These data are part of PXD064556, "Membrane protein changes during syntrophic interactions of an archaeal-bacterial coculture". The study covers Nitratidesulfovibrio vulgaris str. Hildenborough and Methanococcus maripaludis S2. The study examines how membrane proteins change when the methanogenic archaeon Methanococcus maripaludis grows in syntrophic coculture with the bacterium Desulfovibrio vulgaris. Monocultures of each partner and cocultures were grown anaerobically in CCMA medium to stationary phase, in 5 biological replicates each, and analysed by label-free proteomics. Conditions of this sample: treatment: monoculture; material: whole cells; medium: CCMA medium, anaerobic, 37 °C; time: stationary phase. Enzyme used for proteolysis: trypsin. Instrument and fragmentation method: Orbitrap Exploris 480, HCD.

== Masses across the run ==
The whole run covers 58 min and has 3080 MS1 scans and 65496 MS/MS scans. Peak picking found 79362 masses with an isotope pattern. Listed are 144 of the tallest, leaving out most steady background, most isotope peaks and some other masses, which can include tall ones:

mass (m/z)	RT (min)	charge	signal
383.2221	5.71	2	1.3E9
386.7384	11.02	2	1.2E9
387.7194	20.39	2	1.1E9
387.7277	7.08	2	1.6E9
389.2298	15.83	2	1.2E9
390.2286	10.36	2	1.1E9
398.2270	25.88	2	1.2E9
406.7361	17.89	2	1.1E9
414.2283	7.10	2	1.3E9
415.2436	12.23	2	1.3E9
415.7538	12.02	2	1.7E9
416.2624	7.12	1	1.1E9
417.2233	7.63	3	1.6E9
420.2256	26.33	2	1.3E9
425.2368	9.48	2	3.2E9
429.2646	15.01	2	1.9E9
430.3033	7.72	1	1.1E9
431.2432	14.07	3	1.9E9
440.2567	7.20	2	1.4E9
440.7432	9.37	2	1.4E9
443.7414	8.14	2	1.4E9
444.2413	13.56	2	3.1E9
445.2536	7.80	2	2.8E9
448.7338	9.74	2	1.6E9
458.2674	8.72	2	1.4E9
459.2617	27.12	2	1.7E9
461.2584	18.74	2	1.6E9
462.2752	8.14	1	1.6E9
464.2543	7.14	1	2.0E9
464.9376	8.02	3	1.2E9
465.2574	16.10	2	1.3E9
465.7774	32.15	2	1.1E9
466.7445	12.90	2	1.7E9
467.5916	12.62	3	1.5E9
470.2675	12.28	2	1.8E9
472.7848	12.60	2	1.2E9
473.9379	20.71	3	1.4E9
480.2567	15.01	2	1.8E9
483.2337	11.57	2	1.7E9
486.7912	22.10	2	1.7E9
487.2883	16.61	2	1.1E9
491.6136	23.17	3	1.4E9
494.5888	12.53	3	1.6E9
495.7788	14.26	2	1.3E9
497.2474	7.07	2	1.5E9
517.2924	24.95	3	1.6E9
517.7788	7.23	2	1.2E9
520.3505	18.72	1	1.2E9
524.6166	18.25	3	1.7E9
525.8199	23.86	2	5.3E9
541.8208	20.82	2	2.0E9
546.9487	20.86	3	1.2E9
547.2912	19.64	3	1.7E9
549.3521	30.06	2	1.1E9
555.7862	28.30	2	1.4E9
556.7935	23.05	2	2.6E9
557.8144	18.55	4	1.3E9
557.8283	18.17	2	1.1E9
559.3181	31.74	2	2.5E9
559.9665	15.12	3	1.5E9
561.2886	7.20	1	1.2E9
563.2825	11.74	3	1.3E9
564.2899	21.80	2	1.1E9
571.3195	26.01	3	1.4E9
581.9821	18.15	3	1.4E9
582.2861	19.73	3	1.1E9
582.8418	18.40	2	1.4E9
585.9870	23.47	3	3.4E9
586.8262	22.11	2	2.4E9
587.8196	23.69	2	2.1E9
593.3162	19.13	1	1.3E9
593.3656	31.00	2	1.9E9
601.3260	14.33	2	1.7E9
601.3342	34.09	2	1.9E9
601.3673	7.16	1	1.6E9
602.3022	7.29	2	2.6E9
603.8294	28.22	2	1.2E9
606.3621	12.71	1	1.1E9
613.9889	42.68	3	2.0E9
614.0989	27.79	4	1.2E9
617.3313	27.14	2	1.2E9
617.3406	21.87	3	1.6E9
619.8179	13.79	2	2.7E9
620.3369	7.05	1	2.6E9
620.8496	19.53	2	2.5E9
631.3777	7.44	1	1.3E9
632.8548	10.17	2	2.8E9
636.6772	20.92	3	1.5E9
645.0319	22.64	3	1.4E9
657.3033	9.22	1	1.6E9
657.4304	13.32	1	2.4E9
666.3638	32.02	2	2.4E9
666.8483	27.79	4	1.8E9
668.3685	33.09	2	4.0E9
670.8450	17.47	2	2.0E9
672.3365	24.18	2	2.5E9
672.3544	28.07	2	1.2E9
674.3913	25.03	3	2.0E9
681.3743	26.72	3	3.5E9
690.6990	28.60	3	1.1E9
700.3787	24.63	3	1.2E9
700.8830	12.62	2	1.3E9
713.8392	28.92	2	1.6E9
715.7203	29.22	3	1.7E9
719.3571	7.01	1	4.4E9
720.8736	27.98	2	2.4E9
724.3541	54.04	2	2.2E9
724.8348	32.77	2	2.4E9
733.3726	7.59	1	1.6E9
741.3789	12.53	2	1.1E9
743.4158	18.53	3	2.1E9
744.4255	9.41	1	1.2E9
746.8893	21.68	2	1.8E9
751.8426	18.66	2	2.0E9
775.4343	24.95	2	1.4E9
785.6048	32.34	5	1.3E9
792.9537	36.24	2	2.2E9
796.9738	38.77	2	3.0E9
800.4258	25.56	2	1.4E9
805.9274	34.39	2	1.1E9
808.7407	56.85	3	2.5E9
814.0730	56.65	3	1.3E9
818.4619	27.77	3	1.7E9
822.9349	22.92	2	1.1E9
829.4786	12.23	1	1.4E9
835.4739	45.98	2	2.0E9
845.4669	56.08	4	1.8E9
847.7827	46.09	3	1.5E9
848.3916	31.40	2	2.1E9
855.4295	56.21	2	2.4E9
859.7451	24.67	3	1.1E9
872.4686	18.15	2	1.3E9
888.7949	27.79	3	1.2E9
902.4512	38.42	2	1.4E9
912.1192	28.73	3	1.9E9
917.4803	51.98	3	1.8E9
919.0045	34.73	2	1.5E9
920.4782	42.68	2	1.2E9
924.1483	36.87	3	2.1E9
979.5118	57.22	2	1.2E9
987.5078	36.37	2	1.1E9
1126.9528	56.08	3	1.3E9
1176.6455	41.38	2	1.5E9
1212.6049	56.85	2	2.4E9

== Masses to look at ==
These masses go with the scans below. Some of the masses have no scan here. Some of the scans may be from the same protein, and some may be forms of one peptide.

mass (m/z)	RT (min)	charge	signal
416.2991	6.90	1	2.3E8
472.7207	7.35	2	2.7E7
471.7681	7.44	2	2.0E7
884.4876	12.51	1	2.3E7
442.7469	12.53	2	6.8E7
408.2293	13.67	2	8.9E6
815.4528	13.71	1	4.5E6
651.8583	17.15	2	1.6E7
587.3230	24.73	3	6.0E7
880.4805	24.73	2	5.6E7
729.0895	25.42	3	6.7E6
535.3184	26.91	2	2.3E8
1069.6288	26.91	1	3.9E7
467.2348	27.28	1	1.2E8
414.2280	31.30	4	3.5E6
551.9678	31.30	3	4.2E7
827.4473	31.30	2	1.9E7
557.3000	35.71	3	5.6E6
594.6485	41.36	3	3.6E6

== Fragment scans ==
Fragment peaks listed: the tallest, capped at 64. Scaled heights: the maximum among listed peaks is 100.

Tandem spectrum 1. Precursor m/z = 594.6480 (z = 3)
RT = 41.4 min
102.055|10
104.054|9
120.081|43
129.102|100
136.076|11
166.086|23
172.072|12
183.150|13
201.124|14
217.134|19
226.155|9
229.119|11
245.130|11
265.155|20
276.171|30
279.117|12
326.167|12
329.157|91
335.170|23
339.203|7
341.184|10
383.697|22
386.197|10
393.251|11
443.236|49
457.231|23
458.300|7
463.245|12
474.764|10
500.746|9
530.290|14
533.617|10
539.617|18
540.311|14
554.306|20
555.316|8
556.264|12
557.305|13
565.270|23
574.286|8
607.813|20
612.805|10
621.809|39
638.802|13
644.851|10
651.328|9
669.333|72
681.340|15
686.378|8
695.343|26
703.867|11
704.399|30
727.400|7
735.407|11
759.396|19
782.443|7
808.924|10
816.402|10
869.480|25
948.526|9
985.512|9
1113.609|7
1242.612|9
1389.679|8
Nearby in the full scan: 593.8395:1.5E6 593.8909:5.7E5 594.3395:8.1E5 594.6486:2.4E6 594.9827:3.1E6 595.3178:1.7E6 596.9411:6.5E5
Explained peaks: -
What it could be: not identified

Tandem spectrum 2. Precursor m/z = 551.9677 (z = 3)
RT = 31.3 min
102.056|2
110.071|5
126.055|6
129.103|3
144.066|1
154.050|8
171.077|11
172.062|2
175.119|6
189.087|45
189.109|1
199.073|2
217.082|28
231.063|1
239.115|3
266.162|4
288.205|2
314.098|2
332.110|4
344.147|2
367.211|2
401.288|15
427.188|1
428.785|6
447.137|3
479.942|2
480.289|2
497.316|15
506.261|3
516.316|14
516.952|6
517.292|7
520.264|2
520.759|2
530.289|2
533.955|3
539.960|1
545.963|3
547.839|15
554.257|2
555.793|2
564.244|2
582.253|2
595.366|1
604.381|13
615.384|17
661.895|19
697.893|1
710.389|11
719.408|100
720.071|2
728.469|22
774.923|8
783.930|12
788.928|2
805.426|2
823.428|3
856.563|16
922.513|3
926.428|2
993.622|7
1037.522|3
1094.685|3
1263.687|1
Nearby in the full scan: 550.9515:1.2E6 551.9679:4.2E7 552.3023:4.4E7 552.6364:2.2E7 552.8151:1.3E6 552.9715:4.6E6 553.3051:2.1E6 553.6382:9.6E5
Explained peaks: 102.06 = imm E, 110.07 = imm H, 175.12 = y(1), 189.09 = a(2), 199.07 = b(2)-H2O, 217.08 = b(2), 231.06 = internal DD, 239.12 = internal TH, 266.16 = internal HK, 288.21 = y(2), 314.10 = b(3)-H2O, 332.11 = b(3), 344.15 = internal DDL, 367.21 = internal THK, 401.29 = y(3), 428.79 = y(7)(2+), 447.14 = b(4), 479.94 = y(12)(3+), 497.32 = y(8)(2+), 516.32 = y(4), 545.96 = p-H2O(3+), 547.84 = y(9)(2+), 604.38 = y(10)(2+), 615.38 = y(5), 661.90 = y(11)(2+), 719.41 = y(12)(2+), 728.47 = y(6), 774.92 = y(13)-H2O(2+), 783.93 = y(13)(2+), 856.56 = y(7), 926.43 = b(8), 993.62 = y(8)
What it could be:
1) SEDDLTHKLVDIIR (confidence 0.99)
Source protein: DNA-directed RNA polymerase subunit Rpo1N (rpoA1, Q6LXI8)

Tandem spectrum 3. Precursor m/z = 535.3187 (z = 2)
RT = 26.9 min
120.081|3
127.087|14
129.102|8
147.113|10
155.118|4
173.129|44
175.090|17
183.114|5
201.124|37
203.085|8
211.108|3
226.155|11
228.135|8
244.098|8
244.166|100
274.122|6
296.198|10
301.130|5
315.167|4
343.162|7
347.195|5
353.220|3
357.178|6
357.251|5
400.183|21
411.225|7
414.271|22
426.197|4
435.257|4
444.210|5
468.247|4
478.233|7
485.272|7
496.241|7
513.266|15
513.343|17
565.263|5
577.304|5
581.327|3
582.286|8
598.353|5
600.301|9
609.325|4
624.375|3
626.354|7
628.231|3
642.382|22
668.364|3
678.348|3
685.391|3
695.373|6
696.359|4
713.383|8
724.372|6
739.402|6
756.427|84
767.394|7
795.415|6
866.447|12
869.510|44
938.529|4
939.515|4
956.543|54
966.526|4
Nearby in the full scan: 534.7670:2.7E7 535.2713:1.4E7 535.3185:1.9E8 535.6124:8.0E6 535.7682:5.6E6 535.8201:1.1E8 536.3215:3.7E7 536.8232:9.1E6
Explained peaks: 129.10 = y(1)-H2O, 147.11 = y(1), 173.13 = a(2), 183.11 = b(2)-H2O, 201.12 = b(2), 226.16 = y(2)-H2O, 228.14 = internal IN, 244.17 = y(2), 296.20 = b(3)-H2O, 315.17 = internal SIN, 343.16 = internal NEV, 357.18 = internal INE, 357.25 = y(3), 400.18 = internal NEVG, 411.23 = b(4)-NH3, 414.27 = y(4), 435.26 = y(8)(2+), 444.21 = internal SINE, 513.34 = y(5), 624.38 = y(6)-H2O, 642.38 = y(6), 685.39 = a(7), 695.37 = b(7)-H2O, 696.36 = b(7)-NH3, 713.38 = b(7), 739.40 = y(7)-NH3, 756.43 = y(7), 869.51 = y(8), 938.53 = y(9)-H2O, 939.52 = y(9)-NH3, 956.54 = y(9)
What it could be:
1) LSINEVGIPK (confidence 0.99)
Source protein: DNA-directed RNA polymerase subunit Rpo1N (rpoA1, Q6LXI8)
Probable second peptide in the scan: AMAAFVMAEK/2 at m/z 534.77, with 203.09 = b(2), 274.12 = b(3), 347.20 = y(3), 478.23 = y(4), 577.30 = y(5), 724.37 = y(6), 866.45 = y(8)

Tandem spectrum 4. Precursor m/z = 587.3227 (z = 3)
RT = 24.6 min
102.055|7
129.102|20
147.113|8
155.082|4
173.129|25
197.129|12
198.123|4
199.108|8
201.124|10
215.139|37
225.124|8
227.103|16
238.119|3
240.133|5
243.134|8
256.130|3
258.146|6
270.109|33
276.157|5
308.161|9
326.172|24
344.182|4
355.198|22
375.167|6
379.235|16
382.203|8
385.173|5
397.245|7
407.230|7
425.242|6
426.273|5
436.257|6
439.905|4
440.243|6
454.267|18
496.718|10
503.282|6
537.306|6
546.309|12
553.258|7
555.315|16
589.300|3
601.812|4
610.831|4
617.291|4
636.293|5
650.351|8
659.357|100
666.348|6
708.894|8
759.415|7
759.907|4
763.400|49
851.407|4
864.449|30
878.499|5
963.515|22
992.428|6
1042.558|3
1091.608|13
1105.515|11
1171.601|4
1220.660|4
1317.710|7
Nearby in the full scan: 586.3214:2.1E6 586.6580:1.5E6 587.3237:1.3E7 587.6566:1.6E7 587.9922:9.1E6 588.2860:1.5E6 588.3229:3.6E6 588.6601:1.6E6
Explained peaks: 102.06 = a(1), 129.10 = y(1)-H2O, 147.11 = y(1), 173.13 = internal TV-CO, 197.13 = internal VP, 199.11 = internal TP, 201.12 = internal TV, 215.14 = a(2), 225.12 = b(2)-H2O, 227.10 = internal PE, 243.13 = b(2), 258.15 = y(2)-H2O, 276.16 = y(2), 326.17 = b(3)-H2O, 344.18 = b(3), 355.20 = internal PEK, 375.17 = internal PYN, 382.20 = y(6)(2+), 425.24 = b(4)-H2O, 426.27 = internal KVTP, 440.24 = b(8)-NH3(2+), 454.27 = internal VPEK, 503.28 = y(4), 537.31 = y(9)-H2O(2+), 546.31 = y(9)(2+), 555.32 = internal PEKVT, 610.83 = y(10)(2+), 617.29 = internal PYNIE, 650.35 = y(11)-H2O(2+), 659.36 = y(11)(2+), 666.35 = y(5), 708.89 = y(12)(2+), 759.42 = y(13)(2+), 763.40 = y(6), 864.45 = y(7), 878.50 = b(8)-H2O, 963.52 = y(8), 1091.61 = y(9), 1220.66 = y(10), 1317.71 = y(11)
What it could be:
1) ELTVPEKVTPYNIEK (confidence 0.99)
Source protein: DNA-directed RNA polymerase subunit Rpo1N (rpoA1, Q6LXI8)

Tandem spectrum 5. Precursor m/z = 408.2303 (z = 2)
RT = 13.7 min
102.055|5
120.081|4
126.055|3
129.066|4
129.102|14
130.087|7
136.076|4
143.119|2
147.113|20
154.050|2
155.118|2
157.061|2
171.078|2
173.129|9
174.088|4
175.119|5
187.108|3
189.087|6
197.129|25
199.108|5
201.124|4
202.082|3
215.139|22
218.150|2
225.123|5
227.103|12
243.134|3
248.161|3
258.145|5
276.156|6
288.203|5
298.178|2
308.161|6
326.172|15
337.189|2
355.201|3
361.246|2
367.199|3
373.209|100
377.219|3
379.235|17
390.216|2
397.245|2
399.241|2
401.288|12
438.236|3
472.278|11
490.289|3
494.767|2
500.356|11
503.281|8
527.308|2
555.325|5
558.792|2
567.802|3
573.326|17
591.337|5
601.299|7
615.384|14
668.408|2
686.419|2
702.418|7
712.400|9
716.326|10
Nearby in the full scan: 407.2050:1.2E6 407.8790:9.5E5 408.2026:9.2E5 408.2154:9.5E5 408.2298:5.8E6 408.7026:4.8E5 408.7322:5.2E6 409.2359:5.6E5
Against scan 4, this peptide measures about 944.50 Da lighter. Recurring here: that scan's b(2), y(1) and y(2). Moved by the same mass: that scan's y(11) to 373.21 (y(3) here).
Explained peaks: 102.06 = a(1), 129.10 = y(1)-H2O, 130.09 = y(1)-NH3, 147.11 = y(1), 173.13 = internal TV-CO, 197.13 = internal VP, 199.11 = internal PE-CO, 201.12 = internal TV, 215.14 = a(2), 225.12 = b(2)-H2O, 227.10 = internal PE, 243.13 = b(2), 258.15 = y(2)-H2O, 276.16 = y(2), 298.18 = internal TVP, 326.17 = b(3)-H2O, 355.20 = y(3)-H2O, 373.21 = y(3), 472.28 = y(4), 573.33 = y(5)
What it could be:
1) ELTVPEK (confidence 0.99)
Source protein: DNA-directed RNA polymerase subunit Rpo1N (rpoA1, Q6LXI8)
Probable second peptide in the scan: VDYAGYK/2 at m/z 408.20, with 367.20 = y(3), 438.24 = y(4), 601.30 = y(5), 716.33 = y(6)

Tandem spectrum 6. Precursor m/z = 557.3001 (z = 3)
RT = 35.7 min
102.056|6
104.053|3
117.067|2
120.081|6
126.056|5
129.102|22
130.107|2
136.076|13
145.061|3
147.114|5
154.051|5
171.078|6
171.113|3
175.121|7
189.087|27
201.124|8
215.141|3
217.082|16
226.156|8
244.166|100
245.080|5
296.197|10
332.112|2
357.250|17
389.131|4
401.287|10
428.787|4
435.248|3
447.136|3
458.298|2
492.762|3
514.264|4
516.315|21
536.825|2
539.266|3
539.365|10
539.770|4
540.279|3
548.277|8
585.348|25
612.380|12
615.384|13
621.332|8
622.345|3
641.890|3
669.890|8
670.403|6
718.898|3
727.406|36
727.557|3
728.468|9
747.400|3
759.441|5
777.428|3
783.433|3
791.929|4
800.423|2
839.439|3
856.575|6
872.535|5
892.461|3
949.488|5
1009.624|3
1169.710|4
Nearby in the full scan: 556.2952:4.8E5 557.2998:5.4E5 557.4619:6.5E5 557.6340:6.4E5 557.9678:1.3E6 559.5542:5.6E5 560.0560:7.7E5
Against scan 2, this peptide measures about 16.00 Da heavier. The peaks in common include scan 2's b(4), y(1), y(3), y(4), y(5), y(6), y(7) and y(7)(2+). Moved by the same mass, divided by the ion's charge: scan 2's y(8) to 1009.62, y(10)(2+) to 612.38, y(11)(2+) to 669.89, y(12)(2+) to 727.41, y(13)(2+) to 791.93.
Explained peaks: 102.06 = imm E, 175.12 = y(1), 189.09 = a(2), 217.08 = b(2), 332.11 = b(3), 401.29 = y(3), 428.79 = y(7)(2+), 447.14 = b(4), 516.32 = y(4), 612.38 = y(10)(2+), 615.38 = y(5), 669.89 = y(11)(2+), 718.90 = y(12)-NH3(2+), 727.41 = y(12)(2+), 728.47 = y(6), 791.93 = y(13)(2+), 856.58 = y(7), 1009.62 = y(8)
What it could be:
1) SEDDLTH[Oxidation]KLVDIIR (confidence 0.90)
Source protein: DNA-directed RNA polymerase subunit Rpo1N (rpoA1, Q6LXI8)

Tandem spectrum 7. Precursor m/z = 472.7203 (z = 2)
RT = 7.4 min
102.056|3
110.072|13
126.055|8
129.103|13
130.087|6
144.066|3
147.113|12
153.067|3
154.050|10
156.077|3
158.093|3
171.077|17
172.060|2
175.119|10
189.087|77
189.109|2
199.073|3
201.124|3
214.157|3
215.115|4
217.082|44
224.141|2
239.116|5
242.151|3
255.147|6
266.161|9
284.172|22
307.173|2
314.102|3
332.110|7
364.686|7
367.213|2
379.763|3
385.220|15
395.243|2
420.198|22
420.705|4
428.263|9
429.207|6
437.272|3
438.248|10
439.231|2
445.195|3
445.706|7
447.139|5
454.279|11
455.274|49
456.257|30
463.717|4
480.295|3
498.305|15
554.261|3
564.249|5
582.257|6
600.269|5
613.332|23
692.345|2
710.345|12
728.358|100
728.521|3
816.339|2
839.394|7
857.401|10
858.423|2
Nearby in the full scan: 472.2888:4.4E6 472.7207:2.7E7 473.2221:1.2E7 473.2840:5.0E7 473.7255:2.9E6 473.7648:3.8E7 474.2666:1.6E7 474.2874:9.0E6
Against scan 2, this peptide measures about 709.46 Da lighter. Recurring here: scan 2's b(2), b(3) and b(4). Shifted by that mass, divided by the ion's charge: scan 2's y(7) to 147.11 (y(1) here), y(8) to 284.17 (y(2) here), y(11)(2+) to 307.17 (y(5)(2+) here), y(12)(2+) to 364.69 (y(6)(2+) here), y(13)(2+) to 429.21 (y(7)(2+) here).
Explained peaks: 102.06 = imm E, 110.07 = imm H, 129.10 = y(1)-H2O, 130.09 = y(1)-NH3, 147.11 = y(1), 189.09 = a(2), 199.07 = b(2)-H2O, 217.08 = b(2), 239.12 = internal TH, 266.16 = y(2)-H2O, 284.17 = y(2), 307.17 = y(5)(2+), 314.10 = b(3)-H2O, 332.11 = b(3), 364.69 = y(6)(2+), 367.21 = y(3)-H2O, 385.22 = y(3), 420.20 = y(7)-H2O(2+), 429.21 = y(7)(2+), 445.20 = internal DDLT, 447.14 = b(4), 463.72 = p-H2O(2+), 480.30 = y(4)-H2O, 498.31 = y(4), 613.33 = y(5), 710.35 = y(6)-H2O, 728.36 = y(6), 839.39 = y(7)-H2O, 857.40 = y(7)
What it could be:
1) SEDDLTHK (confidence 0.99)
Source protein: DNA-directed RNA polymerase subunit Rpo1N (rpoA1, Q6LXI8)

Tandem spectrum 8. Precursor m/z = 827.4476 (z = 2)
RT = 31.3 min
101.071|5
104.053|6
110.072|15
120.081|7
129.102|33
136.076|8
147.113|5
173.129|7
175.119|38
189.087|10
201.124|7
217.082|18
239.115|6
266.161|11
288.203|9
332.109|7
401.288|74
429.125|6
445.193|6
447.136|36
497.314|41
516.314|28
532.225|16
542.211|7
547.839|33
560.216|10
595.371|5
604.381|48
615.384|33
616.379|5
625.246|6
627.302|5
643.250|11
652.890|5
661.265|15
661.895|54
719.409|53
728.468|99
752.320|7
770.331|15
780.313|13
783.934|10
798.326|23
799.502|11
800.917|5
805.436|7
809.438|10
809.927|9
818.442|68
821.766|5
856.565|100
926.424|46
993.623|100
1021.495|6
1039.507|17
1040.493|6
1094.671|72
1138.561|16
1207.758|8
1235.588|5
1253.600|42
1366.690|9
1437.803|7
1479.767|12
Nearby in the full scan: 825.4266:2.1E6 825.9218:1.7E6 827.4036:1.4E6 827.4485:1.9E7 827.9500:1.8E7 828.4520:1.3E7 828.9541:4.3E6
The same neutral mass as scan 2, at another charge and at about the same time. Recurring here: that scan's y(7), y(8), y(8)(2+), y(9)(2+), y(10)(2+), y(11)(2+), y(12)(2+) and y(13)(2+).
Explained peaks: 110.07 = imm H, 175.12 = y(1), 189.09 = a(2), 217.08 = b(2), 239.12 = internal TH, 266.16 = internal HK, 288.20 = y(2), 332.11 = b(3), 401.29 = y(3), 429.13 = b(4)-H2O, 445.19 = internal DDLT, 447.14 = b(4), 497.31 = y(8)(2+), 516.31 = y(4), 532.23 = a(5), 542.21 = b(5)-H2O, 547.84 = y(9)(2+), 560.22 = b(5), 595.37 = y(10)-H2O(2+), 604.38 = y(10)(2+), 615.38 = y(5), 627.30 = b(11)(2+), 652.89 = y(11)-H2O(2+), 661.27 = b(6), 661.90 = y(11)(2+), 719.41 = y(12)(2+), 728.47 = y(6), 770.33 = a(7), 780.31 = b(7)-H2O, 783.93 = y(13)(2+), 798.33 = b(7), 818.44 = p-H2O(2+), 856.57 = y(7), 926.42 = b(8), 993.62 = y(8), 1021.50 = b(9)-H2O, 1039.51 = b(9), 1094.67 = y(9), 1207.76 = y(10), 1235.59 = b(11)-H2O, 1253.60 = b(11), 1366.69 = b(12), 1437.80 = y(12), 1479.77 = b(13)
What it could be:
1) SEDDLTHKLVDIIR (confidence 0.99)
Source protein: DNA-directed RNA polymerase subunit Rpo1N (rpoA1, Q6LXI8)

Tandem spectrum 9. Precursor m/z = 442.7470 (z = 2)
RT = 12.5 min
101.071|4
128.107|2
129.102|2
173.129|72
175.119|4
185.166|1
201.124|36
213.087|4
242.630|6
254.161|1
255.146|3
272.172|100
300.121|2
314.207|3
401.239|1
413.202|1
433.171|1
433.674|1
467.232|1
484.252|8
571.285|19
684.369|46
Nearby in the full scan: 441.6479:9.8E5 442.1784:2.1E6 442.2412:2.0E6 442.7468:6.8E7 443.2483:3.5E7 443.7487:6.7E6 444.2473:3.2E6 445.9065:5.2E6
Explained peaks: 173.13 = a(2), 175.12 = y(1), 201.12 = b(2), 213.09 = internal PD, 242.63 = y(4)(2+), 254.16 = y(2)-H2O, 255.15 = y(2)-NH3, 272.17 = y(2), 300.12 = internal SPD, 314.21 = b(3), 401.24 = b(4), 413.20 = internal ISPD, 484.25 = y(4), 571.29 = y(5), 684.37 = y(6)
What it could be:
1) TVISPDPR (confidence 0.99)
Source protein: DNA-directed RNA polymerase subunit Rpo1N (rpoA1, Q6LXI8)

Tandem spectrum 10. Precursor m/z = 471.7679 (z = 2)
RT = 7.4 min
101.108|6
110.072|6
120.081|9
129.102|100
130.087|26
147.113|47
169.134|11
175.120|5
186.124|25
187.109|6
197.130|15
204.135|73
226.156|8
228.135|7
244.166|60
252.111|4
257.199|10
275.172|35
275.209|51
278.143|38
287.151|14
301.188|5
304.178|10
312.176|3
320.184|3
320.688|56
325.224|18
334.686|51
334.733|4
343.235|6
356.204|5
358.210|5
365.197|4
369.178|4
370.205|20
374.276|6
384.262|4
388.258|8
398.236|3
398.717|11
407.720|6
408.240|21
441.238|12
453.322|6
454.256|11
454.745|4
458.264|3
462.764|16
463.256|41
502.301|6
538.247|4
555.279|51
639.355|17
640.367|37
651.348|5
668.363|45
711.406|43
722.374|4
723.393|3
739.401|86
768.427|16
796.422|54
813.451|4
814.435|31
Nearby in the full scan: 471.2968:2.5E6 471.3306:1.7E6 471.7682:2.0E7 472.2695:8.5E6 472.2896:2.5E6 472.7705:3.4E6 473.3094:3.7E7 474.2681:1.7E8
Explained peaks: 101.11 = imm K, 110.07 = imm H, 120.08 = imm F, 129.10 = y(1)-H2O, 130.09 = y(1)-NH3, 147.11 = y(1), 186.12 = y(2)-H2O, 187.11 = y(2)-NH3, 204.14 = y(2), 228.14 = internal NL, 252.11 = internal HN, 275.17 = y(3), 278.14 = b(4)(2+), 287.15 = b(2)-NH3, 304.18 = b(2), 320.18 = y(6)(2+), 334.69 = b(5)(2+), 365.20 = internal HNL, 370.21 = b(6)(2+), 388.26 = y(4), 398.24 = y(7)(2+), 398.72 = b(7)(2+), 441.24 = b(3), 462.76 = p-H2O(2+), 463.26 = p-NH3(2+), 502.30 = y(5), 538.25 = b(4)-NH3, 555.28 = b(4), 639.36 = y(6), 640.37 = a(5), 668.36 = b(5), 711.41 = a(6), 722.37 = b(6)-NH3, 739.40 = b(6), 768.43 = a(7), 796.42 = b(7)
What it could be:
1) FRHNLAGK (confidence 0.99)
Source protein: DNA-directed RNA polymerase subunit Rpo1N (rpoA1, Q6LXI8)

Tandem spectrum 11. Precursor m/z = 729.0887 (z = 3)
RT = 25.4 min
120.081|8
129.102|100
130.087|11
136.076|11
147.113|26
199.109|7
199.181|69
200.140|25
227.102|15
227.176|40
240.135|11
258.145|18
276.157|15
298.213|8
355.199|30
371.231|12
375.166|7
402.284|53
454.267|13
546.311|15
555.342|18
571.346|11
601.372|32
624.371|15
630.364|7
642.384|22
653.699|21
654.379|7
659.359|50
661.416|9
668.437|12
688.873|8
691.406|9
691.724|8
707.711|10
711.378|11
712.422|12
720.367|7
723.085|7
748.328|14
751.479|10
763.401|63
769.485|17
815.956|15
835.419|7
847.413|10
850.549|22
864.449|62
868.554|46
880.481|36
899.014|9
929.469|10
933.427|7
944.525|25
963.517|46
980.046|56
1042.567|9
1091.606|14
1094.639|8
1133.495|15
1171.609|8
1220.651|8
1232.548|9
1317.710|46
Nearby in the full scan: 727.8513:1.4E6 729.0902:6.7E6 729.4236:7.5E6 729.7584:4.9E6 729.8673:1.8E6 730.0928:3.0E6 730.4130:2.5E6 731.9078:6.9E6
Relative to scan 4, the neutral mass is about 425.30 Da heavier. Recurring here: scan 4's y(6), y(7), y(8), y(9), y(9)(2+), y(10), y(11) and y(11)(2+). Moved by the same mass: that scan's b(2) to 668.44 (b(6) here), b(3) to 769.49 (b(7) here).
Explained peaks: 129.10 = y(1)-H2O, 130.09 = y(1)-NH3, 136.08 = imm Y, 147.11 = y(1), 199.11 = internal TP, 199.18 = a(2), 200.14 = internal AK, 227.10 = internal PE, 227.18 = b(2), 258.15 = y(2)-H2O, 276.16 = y(2), 298.21 = b(3), 355.20 = internal PEK, 371.23 = y(3)-H2O, 375.17 = internal PYN, 454.27 = internal VPEK, 546.31 = y(9)(2+), 653.70 = y(17)(3+), 659.36 = y(11)(2+), 661.42 = b(12)(2+), 668.44 = b(6), 723.09 = p-H2O(3+), 751.48 = b(7)-H2O, 763.40 = y(6), 769.49 = b(7), 815.96 = y(14)(2+), 847.41 = y(7)-NH3, 850.55 = b(8)-H2O, 864.45 = y(7), 868.55 = b(8), 880.48 = y(15)(2+), 899.01 = b(16)(2+), 944.53 = y(16)(2+), 963.52 = y(8), 980.05 = y(17)(2+), 1091.61 = y(9), 1094.64 = b(10), 1220.65 = y(10), 1317.71 = y(11)
What it could be:
1) LIAKELTVPEKVTPYNIEK (confidence 0.99)
Source protein: DNA-directed RNA polymerase subunit Rpo1N (rpoA1, Q6LXI8)

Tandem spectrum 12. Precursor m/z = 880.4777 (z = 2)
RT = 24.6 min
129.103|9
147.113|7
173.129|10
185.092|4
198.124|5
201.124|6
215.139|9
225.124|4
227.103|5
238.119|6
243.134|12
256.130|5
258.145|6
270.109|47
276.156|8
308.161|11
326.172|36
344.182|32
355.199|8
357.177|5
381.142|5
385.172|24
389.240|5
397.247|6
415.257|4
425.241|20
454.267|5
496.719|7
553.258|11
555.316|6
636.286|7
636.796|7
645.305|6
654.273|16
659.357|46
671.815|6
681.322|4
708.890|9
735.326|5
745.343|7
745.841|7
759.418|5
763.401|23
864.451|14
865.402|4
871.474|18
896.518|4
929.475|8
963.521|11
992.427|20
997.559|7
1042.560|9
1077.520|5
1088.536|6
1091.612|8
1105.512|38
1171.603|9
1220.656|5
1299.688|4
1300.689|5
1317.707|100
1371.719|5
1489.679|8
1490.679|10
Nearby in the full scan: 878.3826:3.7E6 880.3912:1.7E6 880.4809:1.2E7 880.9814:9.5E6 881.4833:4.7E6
The same neutral mass as scan 4, at another charge and at about the same time. The peaks in common include scan 4's y(7), y(8), y(9), y(10), y(11), y(11)(2+), y(12)(2+) and y(13)(2+).
Explained peaks: 129.10 = y(1)-H2O, 147.11 = y(1), 173.13 = internal TV-CO, 201.12 = internal TV, 215.14 = a(2), 225.12 = b(2)-H2O, 227.10 = internal PE, 243.13 = b(2), 258.15 = y(2)-H2O, 276.16 = y(2), 326.17 = b(3)-H2O, 344.18 = b(3), 355.20 = internal PEK, 357.18 = internal NIE, 389.24 = y(3), 425.24 = b(4)-H2O, 454.27 = internal VPEK, 555.32 = internal PEKVT, 659.36 = y(11)(2+), 708.89 = y(12)(2+), 759.42 = y(13)(2+), 763.40 = y(6), 864.45 = y(7), 871.47 = p-H2O(2+), 896.52 = b(8), 963.52 = y(8), 997.56 = b(9), 1091.61 = y(9), 1220.66 = y(10), 1299.69 = y(11)-H2O, 1300.69 = y(11)-NH3, 1317.71 = y(11), 1371.72 = b(12)
What it could be:
1) ELTVPEKVTPYNIEK (confidence 0.99)
Source protein: DNA-directed RNA polymerase subunit Rpo1N (rpoA1, Q6LXI8)

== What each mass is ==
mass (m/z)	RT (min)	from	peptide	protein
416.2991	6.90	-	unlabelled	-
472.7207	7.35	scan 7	SEDDLTHK	rpoA1
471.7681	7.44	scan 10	FRHNLAGK	rpoA1
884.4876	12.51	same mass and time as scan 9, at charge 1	TVISPDPR	rpoA1
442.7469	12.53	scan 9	TVISPDPR	rpoA1
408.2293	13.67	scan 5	ELTVPEK	rpoA1
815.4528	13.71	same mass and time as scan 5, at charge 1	ELTVPEK	rpoA1
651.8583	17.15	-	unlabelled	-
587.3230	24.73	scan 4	ELTVPEKVTPYNIEK	rpoA1
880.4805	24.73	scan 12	ELTVPEKVTPYNIEK	rpoA1
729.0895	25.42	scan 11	LIAKELTVPEKVTPYNIEK	rpoA1
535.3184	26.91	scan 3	LSINEVGIPK	rpoA1
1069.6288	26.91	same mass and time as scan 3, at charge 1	LSINEVGIPK	rpoA1
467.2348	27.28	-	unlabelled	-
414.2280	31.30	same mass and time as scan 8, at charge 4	SEDDLTHKLVDIIR	rpoA1
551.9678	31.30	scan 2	SEDDLTHKLVDIIR	rpoA1
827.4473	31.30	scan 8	SEDDLTHKLVDIIR	rpoA1
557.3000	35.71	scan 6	SEDDLTH[Oxidation]KLVDIIR	rpoA1
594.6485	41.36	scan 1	unlabelled	-

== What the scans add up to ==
- Scans 2, 3, 4, 5, 6, 7, 8, 9, 10, 11 and 12: 8 peptides of DNA-directed RNA polymerase subunit Rpo1N (rpoA1, Q6LXI8). These scans cover residues 234-247, 312-319 and 327-363 of its 889 residues.